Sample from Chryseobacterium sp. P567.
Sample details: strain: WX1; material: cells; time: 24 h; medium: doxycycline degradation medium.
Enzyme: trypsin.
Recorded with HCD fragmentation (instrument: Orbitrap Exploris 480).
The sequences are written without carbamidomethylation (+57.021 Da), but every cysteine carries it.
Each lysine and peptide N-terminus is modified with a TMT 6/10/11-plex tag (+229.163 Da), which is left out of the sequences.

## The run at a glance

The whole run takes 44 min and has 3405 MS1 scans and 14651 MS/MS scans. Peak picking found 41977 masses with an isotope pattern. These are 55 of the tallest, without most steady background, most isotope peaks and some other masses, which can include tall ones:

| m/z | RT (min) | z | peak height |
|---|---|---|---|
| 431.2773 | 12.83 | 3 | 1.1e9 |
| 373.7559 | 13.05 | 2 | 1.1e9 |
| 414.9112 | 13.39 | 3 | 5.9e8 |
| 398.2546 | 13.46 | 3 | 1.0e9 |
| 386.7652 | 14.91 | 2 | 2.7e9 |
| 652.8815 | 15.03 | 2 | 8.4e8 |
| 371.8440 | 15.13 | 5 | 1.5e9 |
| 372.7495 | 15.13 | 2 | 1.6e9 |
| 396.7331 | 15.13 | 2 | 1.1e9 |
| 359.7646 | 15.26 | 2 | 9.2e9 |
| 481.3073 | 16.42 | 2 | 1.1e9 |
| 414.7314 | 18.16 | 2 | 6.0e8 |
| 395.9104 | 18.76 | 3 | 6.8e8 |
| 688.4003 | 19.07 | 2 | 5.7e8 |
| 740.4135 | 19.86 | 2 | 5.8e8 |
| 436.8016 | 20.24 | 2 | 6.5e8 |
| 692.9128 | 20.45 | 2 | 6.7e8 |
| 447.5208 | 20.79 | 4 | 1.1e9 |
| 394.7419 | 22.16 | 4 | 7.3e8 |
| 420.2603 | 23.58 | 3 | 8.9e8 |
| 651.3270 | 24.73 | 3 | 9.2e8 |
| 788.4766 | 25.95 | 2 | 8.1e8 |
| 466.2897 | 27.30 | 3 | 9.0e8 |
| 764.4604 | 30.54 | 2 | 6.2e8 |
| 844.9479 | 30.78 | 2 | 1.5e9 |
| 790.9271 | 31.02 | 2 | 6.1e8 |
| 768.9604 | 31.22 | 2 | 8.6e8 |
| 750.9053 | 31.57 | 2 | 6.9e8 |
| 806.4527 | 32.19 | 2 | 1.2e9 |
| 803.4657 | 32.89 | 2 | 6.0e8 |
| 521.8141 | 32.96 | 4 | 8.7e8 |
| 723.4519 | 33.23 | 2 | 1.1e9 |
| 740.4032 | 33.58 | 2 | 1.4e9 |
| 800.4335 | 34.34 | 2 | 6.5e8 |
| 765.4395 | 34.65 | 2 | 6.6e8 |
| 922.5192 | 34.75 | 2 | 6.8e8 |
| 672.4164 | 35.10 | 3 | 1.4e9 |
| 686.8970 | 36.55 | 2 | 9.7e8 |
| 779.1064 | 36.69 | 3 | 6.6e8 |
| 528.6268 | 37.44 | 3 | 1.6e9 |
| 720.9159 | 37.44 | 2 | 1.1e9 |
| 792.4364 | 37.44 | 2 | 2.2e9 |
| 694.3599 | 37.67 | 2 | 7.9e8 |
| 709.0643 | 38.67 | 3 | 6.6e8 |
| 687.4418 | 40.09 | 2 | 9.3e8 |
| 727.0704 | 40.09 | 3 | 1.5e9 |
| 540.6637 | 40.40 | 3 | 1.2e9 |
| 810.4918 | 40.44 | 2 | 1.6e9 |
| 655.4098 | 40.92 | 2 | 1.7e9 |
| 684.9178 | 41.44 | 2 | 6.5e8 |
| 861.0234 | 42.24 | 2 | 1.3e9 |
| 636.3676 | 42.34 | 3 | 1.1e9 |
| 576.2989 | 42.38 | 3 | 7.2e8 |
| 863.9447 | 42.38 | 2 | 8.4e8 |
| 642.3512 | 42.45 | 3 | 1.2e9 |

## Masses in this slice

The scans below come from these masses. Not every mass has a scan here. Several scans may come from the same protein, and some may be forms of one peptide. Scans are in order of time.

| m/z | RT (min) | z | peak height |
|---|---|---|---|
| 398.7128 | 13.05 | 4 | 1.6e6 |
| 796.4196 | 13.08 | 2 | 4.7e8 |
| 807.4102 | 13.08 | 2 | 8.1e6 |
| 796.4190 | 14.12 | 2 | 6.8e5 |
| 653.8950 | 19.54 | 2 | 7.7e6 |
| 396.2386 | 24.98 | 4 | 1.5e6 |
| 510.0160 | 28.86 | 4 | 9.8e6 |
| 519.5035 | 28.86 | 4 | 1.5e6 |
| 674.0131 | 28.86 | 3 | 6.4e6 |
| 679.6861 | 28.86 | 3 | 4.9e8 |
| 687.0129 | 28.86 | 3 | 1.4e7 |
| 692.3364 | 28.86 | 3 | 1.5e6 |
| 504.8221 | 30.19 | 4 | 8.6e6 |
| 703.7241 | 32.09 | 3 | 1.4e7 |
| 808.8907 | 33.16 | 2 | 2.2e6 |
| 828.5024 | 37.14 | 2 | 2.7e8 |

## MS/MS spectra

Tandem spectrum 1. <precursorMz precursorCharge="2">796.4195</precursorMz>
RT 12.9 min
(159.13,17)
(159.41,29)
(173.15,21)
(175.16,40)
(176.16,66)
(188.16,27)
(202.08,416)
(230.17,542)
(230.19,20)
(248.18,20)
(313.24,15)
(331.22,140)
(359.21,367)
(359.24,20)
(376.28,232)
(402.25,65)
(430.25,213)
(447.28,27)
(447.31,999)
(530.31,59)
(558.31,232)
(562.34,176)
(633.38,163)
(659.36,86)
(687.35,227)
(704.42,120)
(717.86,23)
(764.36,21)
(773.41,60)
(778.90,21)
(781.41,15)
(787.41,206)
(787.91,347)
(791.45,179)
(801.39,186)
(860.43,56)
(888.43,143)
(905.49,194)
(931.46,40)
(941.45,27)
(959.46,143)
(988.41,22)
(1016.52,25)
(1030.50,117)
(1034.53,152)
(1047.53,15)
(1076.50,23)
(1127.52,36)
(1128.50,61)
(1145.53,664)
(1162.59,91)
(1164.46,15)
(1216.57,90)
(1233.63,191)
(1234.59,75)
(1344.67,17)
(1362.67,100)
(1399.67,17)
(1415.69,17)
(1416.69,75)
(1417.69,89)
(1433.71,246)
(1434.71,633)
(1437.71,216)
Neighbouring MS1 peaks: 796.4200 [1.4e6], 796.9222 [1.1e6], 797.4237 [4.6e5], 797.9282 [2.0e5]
Explained peaks: 376.28 -> y1 +K | 447.31 -> y2 +A | 562.34 -> y3 +D | 633.38 -> y4 +A | 704.42 -> y5 +A | 791.45 -> y6 +S | 905.49 -> y7 +N | 1034.53 -> y8 +E | 1162.59 -> y9 +Q | 1233.63 -> y10 +A | 359.21 -> b1 +E | 430.25 -> b2 +A | 558.31 -> b3 +Q | 687.35 -> b4 +E | 801.39 -> b5 +N | 888.43 -> b6 +S | 959.46 -> b7 +A | 1030.50 -> b8 +A | 1145.53 -> b9 +D | 1216.57 -> b10 +A | 1016.52 -> y8-H2O | 941.45 -> b7-H2O | 1127.52 -> b9-H2O | 1128.50 -> b9-NH3 | 331.22 -> a1 | 402.25 -> a2 | 530.31 -> a3 | 659.36 -> a4 | 860.43 -> a6 | 931.46 -> a7 | 787.41 -> p-H2O 2+ | 787.91 -> p-NH3 2+ | 230.17 -> whole tag
Rank 1: EAQENSAADAK (0.99)
Protein: Chaperone protein DnaK (dnaK, A0A0N0ZVN3, Chryseobacterium indologenes)

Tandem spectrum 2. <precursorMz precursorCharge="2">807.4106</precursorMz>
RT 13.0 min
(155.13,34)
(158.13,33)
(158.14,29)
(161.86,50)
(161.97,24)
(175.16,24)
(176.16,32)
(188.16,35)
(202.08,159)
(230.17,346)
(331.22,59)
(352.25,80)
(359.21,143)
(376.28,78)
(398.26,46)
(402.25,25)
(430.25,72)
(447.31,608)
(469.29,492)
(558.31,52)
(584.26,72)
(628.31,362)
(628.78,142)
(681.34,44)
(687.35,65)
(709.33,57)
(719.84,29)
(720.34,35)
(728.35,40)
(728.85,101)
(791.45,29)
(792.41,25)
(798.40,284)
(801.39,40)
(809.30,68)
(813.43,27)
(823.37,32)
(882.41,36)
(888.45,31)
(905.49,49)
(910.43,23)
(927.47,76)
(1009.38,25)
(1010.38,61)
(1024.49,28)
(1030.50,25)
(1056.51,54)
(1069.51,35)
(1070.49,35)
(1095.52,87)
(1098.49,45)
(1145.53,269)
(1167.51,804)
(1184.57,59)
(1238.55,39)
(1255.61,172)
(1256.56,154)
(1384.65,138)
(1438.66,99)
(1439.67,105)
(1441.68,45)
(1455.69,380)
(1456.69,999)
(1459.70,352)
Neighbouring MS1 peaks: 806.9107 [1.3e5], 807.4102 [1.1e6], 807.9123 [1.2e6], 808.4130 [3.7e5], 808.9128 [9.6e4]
Relative to scan 1, the neutral mass is about 21.98 Da heavier. Shared peaks include that scan's b1, b2, b3, y1, y2, y6 and y7. Moved by the same mass: scan 1's b4 to 709.33, b5 to 823.37, b9 to 1167.51, b10 to 1238.55, y8 to 1056.51.
Explained peaks: 376.28 -> y1 +K | 447.31 -> y2 +A | 791.45 -> y6 | 905.49 -> y7 +N | 1056.51 -> y8 +E[Cation:Na] | 1184.57 -> y9 +Q | 1255.61 -> y10 +A | 628.31 -> y10 2+ | 359.21 -> b1 +E | 430.25 -> b2 +A | 558.31 -> b3 +Q | 709.33 -> b4 +E[Cation:Na] | 823.37 -> b5 +N | 1167.51 -> b9 | 1238.55 -> b10 +A | 331.22 -> a1 | 402.25 -> a2 | 681.34 -> a4 | 798.40 -> p-H2O 2+ | 230.17 -> whole tag
Rank 1: EAQENSAADAK with a sodium ion in place of a proton (+21.982 Da); the site is not settled (0.90)
Protein: Chaperone protein DnaK (dnaK, A0A0N0ZVN3, Chryseobacterium indologenes)

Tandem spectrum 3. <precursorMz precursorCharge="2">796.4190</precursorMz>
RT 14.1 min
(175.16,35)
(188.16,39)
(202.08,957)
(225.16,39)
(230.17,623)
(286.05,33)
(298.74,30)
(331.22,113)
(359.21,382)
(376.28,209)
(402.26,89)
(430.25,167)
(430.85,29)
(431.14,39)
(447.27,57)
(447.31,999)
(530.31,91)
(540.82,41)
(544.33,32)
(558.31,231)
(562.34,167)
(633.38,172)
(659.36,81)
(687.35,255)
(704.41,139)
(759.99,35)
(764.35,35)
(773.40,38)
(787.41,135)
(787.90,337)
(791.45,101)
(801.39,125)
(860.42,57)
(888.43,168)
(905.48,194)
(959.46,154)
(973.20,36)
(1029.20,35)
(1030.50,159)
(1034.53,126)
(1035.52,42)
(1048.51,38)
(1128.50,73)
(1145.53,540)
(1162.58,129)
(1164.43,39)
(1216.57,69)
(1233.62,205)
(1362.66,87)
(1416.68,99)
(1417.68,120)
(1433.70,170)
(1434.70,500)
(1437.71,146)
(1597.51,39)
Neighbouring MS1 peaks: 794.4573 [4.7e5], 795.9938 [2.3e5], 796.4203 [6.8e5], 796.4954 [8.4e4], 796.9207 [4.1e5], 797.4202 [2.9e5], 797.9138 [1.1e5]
Same precursor as scan 1. Recurring here: scan 1's y3, y4, y5, y6, y7, y8, y9 and y10.
Explained peaks: 376.28 -> y1 +K | 447.31 -> y2 +A | 562.34 -> y3 +D | 633.38 -> y4 +A | 704.41 -> y5 +A | 791.45 -> y6 +S | 905.48 -> y7 +N | 1034.53 -> y8 +E | 1162.58 -> y9 +Q | 1233.62 -> y10 +A | 359.21 -> b1 +E | 430.25 -> b2 +A | 558.31 -> b3 +Q | 687.35 -> b4 +E | 801.39 -> b5 +N | 888.43 -> b6 +S | 959.46 -> b7 +A | 1030.50 -> b8 +A | 1145.53 -> b9 +D | 1216.57 -> b10 +A | 544.33 -> y3-H2O | 1128.50 -> b9-NH3 | 331.22 -> a1 | 402.26 -> a2 | 530.31 -> a3 | 659.36 -> a4 | 773.40 -> a5 | 860.42 -> a6 | 787.41 -> p-H2O 2+ | 787.90 -> p-NH3 2+ | 230.17 -> whole tag
Rank 1: EAQENSAADAK (0.99)
Protein: Chaperone protein DnaK (dnaK, A0A0N0ZVN3, Chryseobacterium indologenes)

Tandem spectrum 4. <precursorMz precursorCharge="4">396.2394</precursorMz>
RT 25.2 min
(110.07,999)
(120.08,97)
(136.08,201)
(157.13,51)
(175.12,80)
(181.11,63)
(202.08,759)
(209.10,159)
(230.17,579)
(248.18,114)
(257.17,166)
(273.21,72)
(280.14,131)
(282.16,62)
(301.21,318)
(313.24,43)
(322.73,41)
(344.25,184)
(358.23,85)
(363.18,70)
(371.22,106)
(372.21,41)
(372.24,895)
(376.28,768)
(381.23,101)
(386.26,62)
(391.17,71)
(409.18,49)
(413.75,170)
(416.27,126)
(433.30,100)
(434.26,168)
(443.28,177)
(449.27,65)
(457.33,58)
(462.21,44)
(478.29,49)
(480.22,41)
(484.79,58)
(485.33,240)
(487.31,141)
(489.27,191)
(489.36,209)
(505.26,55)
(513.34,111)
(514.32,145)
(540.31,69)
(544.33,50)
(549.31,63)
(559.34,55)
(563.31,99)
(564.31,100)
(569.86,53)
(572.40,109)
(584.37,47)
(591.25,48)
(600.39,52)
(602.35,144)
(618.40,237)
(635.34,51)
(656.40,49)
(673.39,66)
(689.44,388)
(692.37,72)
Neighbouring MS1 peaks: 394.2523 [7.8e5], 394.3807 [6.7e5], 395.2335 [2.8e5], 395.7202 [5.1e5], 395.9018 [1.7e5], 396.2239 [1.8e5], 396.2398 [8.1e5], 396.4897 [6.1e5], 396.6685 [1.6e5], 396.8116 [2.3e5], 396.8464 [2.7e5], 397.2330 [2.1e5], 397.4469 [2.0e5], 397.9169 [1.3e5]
Explained peaks: 376.28 -> y1 +K | 489.36 -> y2 +L | 618.40 -> y3 +E | 689.44 -> y4 +A | 413.75 -> y5 2+ +H | 449.27 -> y6 2+ +A | 484.79 -> y7 2+ +A | 549.31 -> y8 2+ +E | 301.21 -> b1 +A | 372.24 -> b2 +A | 485.33 -> b3 +I | 600.39 -> y3-H2O | 540.31 -> y8-H2O 2+ | 273.21 -> a1 | 344.25 -> a2 | 457.33 -> a3 | 181.11 -> internal AH-CO | 209.10 -> internal AH | 280.14 -> internal AAH | 409.18 -> internal EAAH | 110.07 -> imm(H) | 230.17 -> whole tag
Rank 1: AAIEAAHAELK (0.99)
Protein: Chaperone protein DnaK (dnaK, A0A0N0ZVN3, Chryseobacterium indologenes)

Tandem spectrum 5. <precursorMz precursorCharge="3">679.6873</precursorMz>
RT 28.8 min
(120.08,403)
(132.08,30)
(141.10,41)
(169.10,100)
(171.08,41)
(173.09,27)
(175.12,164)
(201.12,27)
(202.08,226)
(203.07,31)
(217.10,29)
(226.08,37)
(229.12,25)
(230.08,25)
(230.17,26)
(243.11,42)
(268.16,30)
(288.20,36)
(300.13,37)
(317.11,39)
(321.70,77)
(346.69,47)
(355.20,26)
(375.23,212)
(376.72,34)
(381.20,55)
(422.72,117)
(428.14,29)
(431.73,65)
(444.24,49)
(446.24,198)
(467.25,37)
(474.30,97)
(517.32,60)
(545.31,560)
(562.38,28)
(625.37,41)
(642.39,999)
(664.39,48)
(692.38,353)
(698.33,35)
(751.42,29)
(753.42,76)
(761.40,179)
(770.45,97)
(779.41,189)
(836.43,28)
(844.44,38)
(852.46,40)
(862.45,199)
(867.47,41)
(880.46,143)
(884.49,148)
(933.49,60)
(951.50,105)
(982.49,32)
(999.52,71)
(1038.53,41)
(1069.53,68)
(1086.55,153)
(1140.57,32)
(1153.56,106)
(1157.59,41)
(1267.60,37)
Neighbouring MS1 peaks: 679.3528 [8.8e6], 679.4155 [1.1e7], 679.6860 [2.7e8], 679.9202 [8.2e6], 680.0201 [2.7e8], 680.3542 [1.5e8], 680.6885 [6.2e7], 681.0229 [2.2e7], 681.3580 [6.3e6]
Explained peaks: 175.12 -> y1 +R | 288.20 -> y2 +I | 375.23 -> y3 +S | 474.30 -> y4 +V | 642.39 -> y6 +PA | 321.70 -> y6 2+ | 770.45 -> y7 +Q | 884.49 -> y8 +N | 999.52 -> y9 +D | 1086.55 -> y10 +S | 1157.59 -> y11 +A | 446.24 -> b2 +SE | 545.31 -> b3 +V | 692.38 -> b4 +F | 779.41 -> b5 +S | 880.46 -> b6 +T | 951.50 -> b7 +A | 1038.53 -> b8 +S | 1153.56 -> b9 +D | 1267.60 -> b10 +N | 625.37 -> y6-NH3 | 753.42 -> y7-NH3 | 376.72 -> y7-H2O 2+ | 867.47 -> y8-NH3 | 982.49 -> y9-NH3 | 1069.53 -> y10-NH3 | 1140.57 -> y11-NH3 | 761.40 -> b5-H2O | 862.45 -> b6-H2O | 933.49 -> b7-H2O | 517.32 -> a3 | 664.39 -> a4 | 751.42 -> a5 | 852.46 -> a6 | 141.10 -> internal PA-CO | 169.10 -> internal PA | 173.09 -> internal TA | 201.12 -> internal SI | 203.07 -> internal SD | 229.12 -> internal EV | 230.08 -> internal DN | 243.11 -> internal NQ | 268.16 -> internal PAV | 317.11 -> internal SDN | 355.20 -> internal PAVS | 120.08 -> imm(F) | 230.17 -> whole tag
Rank 1: SEVFSTASDNQPAVSIR (0.99)
Protein: Chaperone protein DnaK (dnaK, A0A0N0ZVN3, Chryseobacterium indologenes)

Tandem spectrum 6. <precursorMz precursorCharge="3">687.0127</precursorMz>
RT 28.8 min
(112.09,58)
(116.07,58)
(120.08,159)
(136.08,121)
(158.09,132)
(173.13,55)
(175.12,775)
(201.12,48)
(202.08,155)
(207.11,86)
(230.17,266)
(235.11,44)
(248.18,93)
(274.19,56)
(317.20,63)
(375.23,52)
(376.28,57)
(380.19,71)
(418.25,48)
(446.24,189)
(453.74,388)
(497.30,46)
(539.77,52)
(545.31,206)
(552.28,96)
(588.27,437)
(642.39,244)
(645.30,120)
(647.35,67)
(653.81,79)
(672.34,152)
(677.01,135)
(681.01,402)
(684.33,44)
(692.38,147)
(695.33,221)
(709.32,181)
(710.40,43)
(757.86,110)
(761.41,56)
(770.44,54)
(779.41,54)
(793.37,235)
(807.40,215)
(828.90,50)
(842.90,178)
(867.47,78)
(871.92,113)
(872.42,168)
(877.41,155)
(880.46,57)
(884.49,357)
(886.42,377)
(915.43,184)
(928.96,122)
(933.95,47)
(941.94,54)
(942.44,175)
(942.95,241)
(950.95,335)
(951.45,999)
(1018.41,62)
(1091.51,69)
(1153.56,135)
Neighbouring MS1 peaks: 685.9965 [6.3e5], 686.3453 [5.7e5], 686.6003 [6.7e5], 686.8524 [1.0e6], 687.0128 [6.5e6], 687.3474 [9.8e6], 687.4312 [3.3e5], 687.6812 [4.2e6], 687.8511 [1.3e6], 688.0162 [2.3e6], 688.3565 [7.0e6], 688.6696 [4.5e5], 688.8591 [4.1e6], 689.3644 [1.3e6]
Against scan 5, the neutral mass is about 21.98 Da heavier. The peaks in common include that scan's b4, b5, b6, y1, y3, y6, y7 and y8.
Explained peaks: 175.12 -> y1 +R | 375.23 -> y3 +SI | 642.39 -> y6 +PAV | 770.44 -> y7 +Q | 884.49 -> y8 +N | 684.33 -> y13 2+ | 757.86 -> y14 2+ +F | 807.40 -> y15 2+ +V | 871.92 -> y16 2+ +E | 317.20 -> b1 +S | 446.24 -> b2 +E | 545.31 -> b3 +V | 692.38 -> b4 +F | 779.41 -> b5 +S | 880.46 -> b6 +T | 158.09 -> y1-NH3 | 867.47 -> y8-NH3 | 1091.51 -> y10-NH3 | 761.41 -> b5-H2O | 418.25 -> a2 | 681.01 -> p-H2O 3+ | 112.09 -> imm(R-NH3) | 120.08 -> imm(F) | 230.17 -> whole tag | 872.42 -> y16 2+ isotope
Rank 1: SEVFSTASDNQPAVSIR + a sodium ion in place of a proton (+21.982 Da) (site open) (0.90)
Protein: Chaperone protein DnaK (dnaK, A0A0N0ZVN3, Chryseobacterium indologenes)

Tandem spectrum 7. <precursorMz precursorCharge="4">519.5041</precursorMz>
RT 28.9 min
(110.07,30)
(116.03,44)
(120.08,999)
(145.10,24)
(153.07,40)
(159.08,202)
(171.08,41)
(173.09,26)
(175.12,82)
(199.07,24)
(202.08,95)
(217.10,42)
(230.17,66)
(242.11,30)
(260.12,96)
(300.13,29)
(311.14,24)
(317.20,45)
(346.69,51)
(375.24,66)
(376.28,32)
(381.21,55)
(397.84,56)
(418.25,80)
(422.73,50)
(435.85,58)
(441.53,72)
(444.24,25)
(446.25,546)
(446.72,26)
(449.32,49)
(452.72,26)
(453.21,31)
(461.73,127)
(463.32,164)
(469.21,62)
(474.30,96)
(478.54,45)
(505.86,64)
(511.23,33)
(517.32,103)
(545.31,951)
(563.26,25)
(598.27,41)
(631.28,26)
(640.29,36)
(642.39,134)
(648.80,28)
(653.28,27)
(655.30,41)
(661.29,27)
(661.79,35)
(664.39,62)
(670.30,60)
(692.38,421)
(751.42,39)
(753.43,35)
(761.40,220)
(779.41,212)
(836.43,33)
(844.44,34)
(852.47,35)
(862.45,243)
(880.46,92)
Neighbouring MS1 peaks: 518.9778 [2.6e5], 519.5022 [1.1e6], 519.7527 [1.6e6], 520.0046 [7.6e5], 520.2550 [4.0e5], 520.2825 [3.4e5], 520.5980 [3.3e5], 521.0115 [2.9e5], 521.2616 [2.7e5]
Relative to scan 5, this peptide measures about 37.95 Da heavier. Shared peaks include scan 5's b3, b4, b5, b6, y1, y3, y4 and y6.
Explained peaks: 175.12 -> y1 +R | 375.24 -> y3 +SI | 474.30 -> y4 +V | 642.39 -> y6 +PA | 598.27 -> y11 2+ | 648.80 -> y12 2+ +T | 317.20 -> b1 +S | 446.25 -> b2 +E | 545.31 -> b3 +V | 692.38 -> b4 +F | 779.41 -> b5 +S | 880.46 -> b6 +T | 753.43 -> y7-NH3 | 640.29 -> y12-NH3 2+ | 761.40 -> b5-H2O | 862.45 -> b6-H2O | 418.25 -> a2 | 517.32 -> a3 | 664.39 -> a4 | 751.42 -> a5 | 852.47 -> a6 | 145.10 -> internal TA-CO | 159.08 -> internal AS | 173.09 -> internal TA | 242.11 -> internal STA-H2O | 260.12 -> internal STA | 120.08 -> imm(F) | 230.17 -> whole tag
Rank 1: SEVFSTASDNQPAVSIR with a calcium ion in place of two protons (+37.947 Da) (unlocalised) (0.90)
Protein: Chaperone protein DnaK (dnaK, A0A0N0ZVN3, Chryseobacterium indologenes)

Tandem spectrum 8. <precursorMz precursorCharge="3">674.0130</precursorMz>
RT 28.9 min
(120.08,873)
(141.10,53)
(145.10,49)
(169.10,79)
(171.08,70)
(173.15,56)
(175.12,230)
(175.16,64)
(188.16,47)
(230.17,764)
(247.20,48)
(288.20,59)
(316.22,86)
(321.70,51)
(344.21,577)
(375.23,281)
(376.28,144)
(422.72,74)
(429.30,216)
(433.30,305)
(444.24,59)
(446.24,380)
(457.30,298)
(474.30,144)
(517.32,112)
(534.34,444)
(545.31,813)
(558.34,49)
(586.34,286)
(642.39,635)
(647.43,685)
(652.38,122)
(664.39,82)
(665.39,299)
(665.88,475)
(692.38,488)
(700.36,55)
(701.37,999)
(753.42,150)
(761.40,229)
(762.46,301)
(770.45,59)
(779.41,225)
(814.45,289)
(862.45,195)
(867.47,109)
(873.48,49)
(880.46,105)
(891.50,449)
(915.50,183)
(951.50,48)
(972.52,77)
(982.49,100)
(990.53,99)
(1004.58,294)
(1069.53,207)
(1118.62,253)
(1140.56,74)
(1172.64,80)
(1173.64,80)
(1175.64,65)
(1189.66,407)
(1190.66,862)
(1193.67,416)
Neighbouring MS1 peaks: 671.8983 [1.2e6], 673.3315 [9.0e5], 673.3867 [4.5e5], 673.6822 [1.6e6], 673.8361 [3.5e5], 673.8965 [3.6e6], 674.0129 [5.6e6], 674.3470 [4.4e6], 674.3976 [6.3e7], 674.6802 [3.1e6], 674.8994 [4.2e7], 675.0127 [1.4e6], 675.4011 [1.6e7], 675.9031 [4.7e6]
Relative to scan 5, the neutral mass is about 17.02 Da lighter. Recurring here: scan 5's b7, y1, y2, y3, y4, y6, y6 2+ and y7. Shifted by that mass: scan 5's y8 to 867.47, y9 to 982.49, y10 to 1069.53, y11 to 1140.56.
Explained peaks: 175.12 -> y1 +R | 288.20 -> y2 +I | 375.23 -> y3 +S | 474.30 -> y4 +V | 642.39 -> y6 +PA | 321.70 -> y6 2+ | 770.45 -> y7 +Q | 867.47 -> y8 +N[Ammonia-loss] | 982.49 -> y9 +D | 1069.53 -> y10 +S | 1140.56 -> y11 +A | 446.24 -> b2 +SE | 545.31 -> b3 +V | 692.38 -> b4 +F | 779.41 -> b5 +S | 880.46 -> b6 +T | 951.50 -> b7 +A | 753.42 -> y7-NH3 | 761.40 -> b5-H2O | 862.45 -> b6-H2O | 517.32 -> a3 | 664.39 -> a4 | 120.08 -> imm(F) | 230.17 -> whole tag
Rank 1: SEVFSTASDN[Ammonia-loss]QPAVSIR (0.70)
Protein: Chaperone protein DnaK (dnaK, A0A0N0ZVN3, Chryseobacterium indologenes), if the peptide is right

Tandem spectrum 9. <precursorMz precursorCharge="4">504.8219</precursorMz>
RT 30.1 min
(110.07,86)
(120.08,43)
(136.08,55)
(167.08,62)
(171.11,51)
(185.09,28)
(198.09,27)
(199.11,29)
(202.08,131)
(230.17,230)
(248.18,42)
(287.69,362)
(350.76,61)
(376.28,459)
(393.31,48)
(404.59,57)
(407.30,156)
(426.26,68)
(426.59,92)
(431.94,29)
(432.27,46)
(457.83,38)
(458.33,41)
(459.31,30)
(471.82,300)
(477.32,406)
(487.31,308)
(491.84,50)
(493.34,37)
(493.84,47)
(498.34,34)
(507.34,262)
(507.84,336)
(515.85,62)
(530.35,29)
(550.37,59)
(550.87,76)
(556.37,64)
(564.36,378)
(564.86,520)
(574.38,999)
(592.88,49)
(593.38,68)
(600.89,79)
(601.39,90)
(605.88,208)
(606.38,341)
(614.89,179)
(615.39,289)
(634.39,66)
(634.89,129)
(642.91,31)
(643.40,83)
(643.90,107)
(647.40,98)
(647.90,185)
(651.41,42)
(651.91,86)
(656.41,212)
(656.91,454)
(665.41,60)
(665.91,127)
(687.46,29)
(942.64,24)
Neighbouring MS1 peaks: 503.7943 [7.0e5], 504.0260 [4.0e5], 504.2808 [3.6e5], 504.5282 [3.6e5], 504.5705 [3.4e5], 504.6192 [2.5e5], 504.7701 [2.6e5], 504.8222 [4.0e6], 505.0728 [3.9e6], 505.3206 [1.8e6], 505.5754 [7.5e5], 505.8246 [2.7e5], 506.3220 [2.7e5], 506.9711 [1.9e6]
Explained peaks: 376.28 -> y1 +K | 477.32 -> y2 +T | 574.38 -> y3 +P | 287.69 -> y3 2+ | 687.46 -> y4 +I | 350.76 -> b2 2+ +KL | 407.30 -> b3 2+ +I | 942.64 -> b4 +E | 471.82 -> b4 2+ | 507.34 -> b5 2+ +A | 564.36 -> b6 2+ +N | 614.89 -> b7 2+ +T | 665.41 -> b8 2+ +T | 459.31 -> y2-H2O | 556.37 -> y3-H2O | 498.34 -> b5-H2O 2+ | 605.88 -> b7-H2O 2+ | 656.41 -> b8-H2O 2+ | 171.11 -> internal PT-CO | 199.11 -> internal PT | 230.17 -> whole tag | 564.86 -> b6 2+ isotope
Rank 1: KLIEANTTIPTK (0.99)
Protein: Chaperone protein DnaK (dnaK, A0A0N0ZVN3, Chryseobacterium indologenes)

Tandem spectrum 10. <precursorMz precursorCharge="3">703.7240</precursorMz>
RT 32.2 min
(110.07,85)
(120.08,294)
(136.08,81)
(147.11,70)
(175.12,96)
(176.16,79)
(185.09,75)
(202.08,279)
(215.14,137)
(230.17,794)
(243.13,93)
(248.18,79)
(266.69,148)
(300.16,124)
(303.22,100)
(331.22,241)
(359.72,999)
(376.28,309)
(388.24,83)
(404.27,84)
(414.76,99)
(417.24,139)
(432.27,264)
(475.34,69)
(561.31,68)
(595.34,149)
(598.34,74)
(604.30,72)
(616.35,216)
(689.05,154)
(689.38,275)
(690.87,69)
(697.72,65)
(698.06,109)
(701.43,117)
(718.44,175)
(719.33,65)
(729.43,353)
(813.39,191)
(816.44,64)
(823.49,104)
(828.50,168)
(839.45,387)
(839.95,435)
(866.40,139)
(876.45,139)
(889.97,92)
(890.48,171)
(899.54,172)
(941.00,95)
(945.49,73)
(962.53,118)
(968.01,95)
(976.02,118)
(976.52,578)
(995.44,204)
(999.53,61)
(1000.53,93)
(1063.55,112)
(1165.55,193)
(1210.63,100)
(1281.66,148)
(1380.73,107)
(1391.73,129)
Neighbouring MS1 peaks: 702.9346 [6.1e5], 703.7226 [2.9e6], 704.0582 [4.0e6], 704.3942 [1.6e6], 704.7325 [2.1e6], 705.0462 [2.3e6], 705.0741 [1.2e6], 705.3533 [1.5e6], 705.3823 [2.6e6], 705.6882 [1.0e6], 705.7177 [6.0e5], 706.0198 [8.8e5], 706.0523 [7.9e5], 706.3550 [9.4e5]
Explained peaks: 376.28 -> y1 +K | 266.69 -> y2 2+ +R | 718.44 -> y4 +GE | 359.72 -> y4 2+ | 417.24 -> y5 2+ +D | 1063.55 -> y7 +TE | 1210.63 -> y8 +F | 1281.66 -> y9 +A | 1380.73 -> y10 +V | 690.87 -> y10 2+ | 839.45 -> y13 2+ +PSI | 889.97 -> y14 2+ +T | 331.22 -> b1 +T | 432.27 -> b2 +T | 616.35 -> b4 +PS | 729.43 -> b5 +I | 828.50 -> b6 +V | 899.54 -> b7 +A | 1391.73 -> b11 | 816.44 -> y5-NH3 | 945.49 -> y6-NH3 | 598.34 -> b4-H2O | 303.22 -> a1 | 404.27 -> a2 | 697.72 -> p-H2O 3+ | 698.06 -> p-NH3 3+ | 185.09 -> internal PS | 120.08 -> imm(F) | 230.17 -> whole tag | 839.95 -> y13 2+ isotope | 890.48 -> y14 2+ isotope
Rank 1: TTPSIVAFTEDGERK (0.99)
Protein: Chaperone protein DnaK (dnaK, A0A0N0ZVN3, Chryseobacterium indologenes)

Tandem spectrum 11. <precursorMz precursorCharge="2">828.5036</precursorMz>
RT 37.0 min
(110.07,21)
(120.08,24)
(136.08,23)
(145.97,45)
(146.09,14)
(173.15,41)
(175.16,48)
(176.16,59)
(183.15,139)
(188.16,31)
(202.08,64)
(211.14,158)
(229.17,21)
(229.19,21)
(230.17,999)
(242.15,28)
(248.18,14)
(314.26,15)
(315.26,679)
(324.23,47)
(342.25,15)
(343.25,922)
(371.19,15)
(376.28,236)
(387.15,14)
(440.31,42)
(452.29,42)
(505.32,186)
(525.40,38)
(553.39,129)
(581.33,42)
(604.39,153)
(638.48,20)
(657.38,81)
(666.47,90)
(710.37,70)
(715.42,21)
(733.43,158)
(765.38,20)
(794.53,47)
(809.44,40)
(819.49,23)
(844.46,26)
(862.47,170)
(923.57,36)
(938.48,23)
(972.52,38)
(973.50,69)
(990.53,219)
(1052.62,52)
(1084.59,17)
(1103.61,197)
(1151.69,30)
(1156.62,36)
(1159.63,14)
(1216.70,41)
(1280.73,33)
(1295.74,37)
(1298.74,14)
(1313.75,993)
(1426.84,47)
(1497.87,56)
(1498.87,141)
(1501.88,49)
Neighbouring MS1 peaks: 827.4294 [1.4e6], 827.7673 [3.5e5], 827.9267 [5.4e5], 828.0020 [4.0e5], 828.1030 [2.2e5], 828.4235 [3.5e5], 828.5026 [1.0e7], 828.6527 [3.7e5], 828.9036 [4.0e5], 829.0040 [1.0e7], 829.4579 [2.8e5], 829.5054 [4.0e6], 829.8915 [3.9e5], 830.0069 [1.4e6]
Explained peaks: 376.28 -> y1 +K | 505.32 -> y2 +E | 604.39 -> y3 +V | 733.43 -> y4 +E | 862.47 -> y5 +E | 990.53 -> y6 +Q | 1103.61 -> y7 +I | 1216.70 -> y8 +I | 1313.75 -> y9 +P | 657.38 -> y9 2+ | 343.25 -> b1 +I | 440.31 -> b2 +P | 553.39 -> b3 +I | 666.47 -> b4 +I | 794.53 -> b5 +Q | 923.57 -> b6 +E | 1052.62 -> b7 +E | 1151.69 -> b8 +V | 1280.73 -> b9 +E | 715.42 -> y4-H2O | 844.46 -> y5-H2O | 972.52 -> y6-H2O | 973.50 -> y6-NH3 | 1295.74 -> y9-H2O | 315.26 -> a1 | 525.40 -> a3 | 638.48 -> a4 | 819.49 -> p-H2O 2+ | 183.15 -> internal PI-CO | 211.14 -> internal PI | 242.15 -> internal IQ | 324.23 -> internal PII | 371.19 -> internal IQE | 387.15 -> internal QEE | 452.29 -> internal PIIQ | 581.33 -> internal PIIQE | 710.37 -> internal PIIQEE | 230.17 -> whole tag
Rank 1: IPIIQEEVEK (0.99)
Protein: Chaperone protein DnaK (dnaK, A0A0N0ZVN3, Chryseobacterium indologenes)

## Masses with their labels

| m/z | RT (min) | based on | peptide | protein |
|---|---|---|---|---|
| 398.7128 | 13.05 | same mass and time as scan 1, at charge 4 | EAQENSAADAK | dnaK |
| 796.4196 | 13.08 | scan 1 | EAQENSAADAK | dnaK |
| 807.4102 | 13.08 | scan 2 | EAQENSAADAK plus a sodium ion in place of a proton (+21.982 Da), site not determined | dnaK |
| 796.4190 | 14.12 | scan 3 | EAQENSAADAK | dnaK |
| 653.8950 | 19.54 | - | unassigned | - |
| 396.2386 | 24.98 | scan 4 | AAIEAAHAELK | dnaK |
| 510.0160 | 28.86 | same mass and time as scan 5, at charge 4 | SEVFSTASDNQPAVSIR | dnaK |
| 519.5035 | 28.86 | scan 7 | SEVFSTASDNQPAVSIR and a calcium ion in place of two protons (+37.947 Da), position not fixed by the fragments | dnaK |
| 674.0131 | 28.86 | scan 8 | SEVFSTASDN[Ammonia-loss]QPAVSIR (uncertain) | dnaK, if the peptide is right |
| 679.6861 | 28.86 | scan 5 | SEVFSTASDNQPAVSIR | dnaK |
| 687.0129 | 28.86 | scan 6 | SEVFSTASDNQPAVSIR + a sodium ion in place of a proton (+21.982 Da) (site open) | dnaK |
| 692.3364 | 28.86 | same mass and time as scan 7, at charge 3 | SEVFSTASDNQPAVSIR and a calcium ion in place of two protons (+37.947 Da), position not fixed by the fragments | dnaK |
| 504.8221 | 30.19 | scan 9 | KLIEANTTIPTK | dnaK |
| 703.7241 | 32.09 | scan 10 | TTPSIVAFTEDGERK | dnaK |
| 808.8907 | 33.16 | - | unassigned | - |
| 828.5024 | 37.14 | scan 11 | IPIIQEEVEK | dnaK |

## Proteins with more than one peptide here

- Scans 1, 2, 3, 4, 5, 6, 7, 9, 10 and 11: 6 peptides of Chaperone protein DnaK (dnaK, A0A0N0ZVN3, Chryseobacterium indologenes). These scans cover residues 35-49, 340-349, 404-415, 417-433, 512-522 and 557-567 of its 633 residues. Scan 8 may belong here too.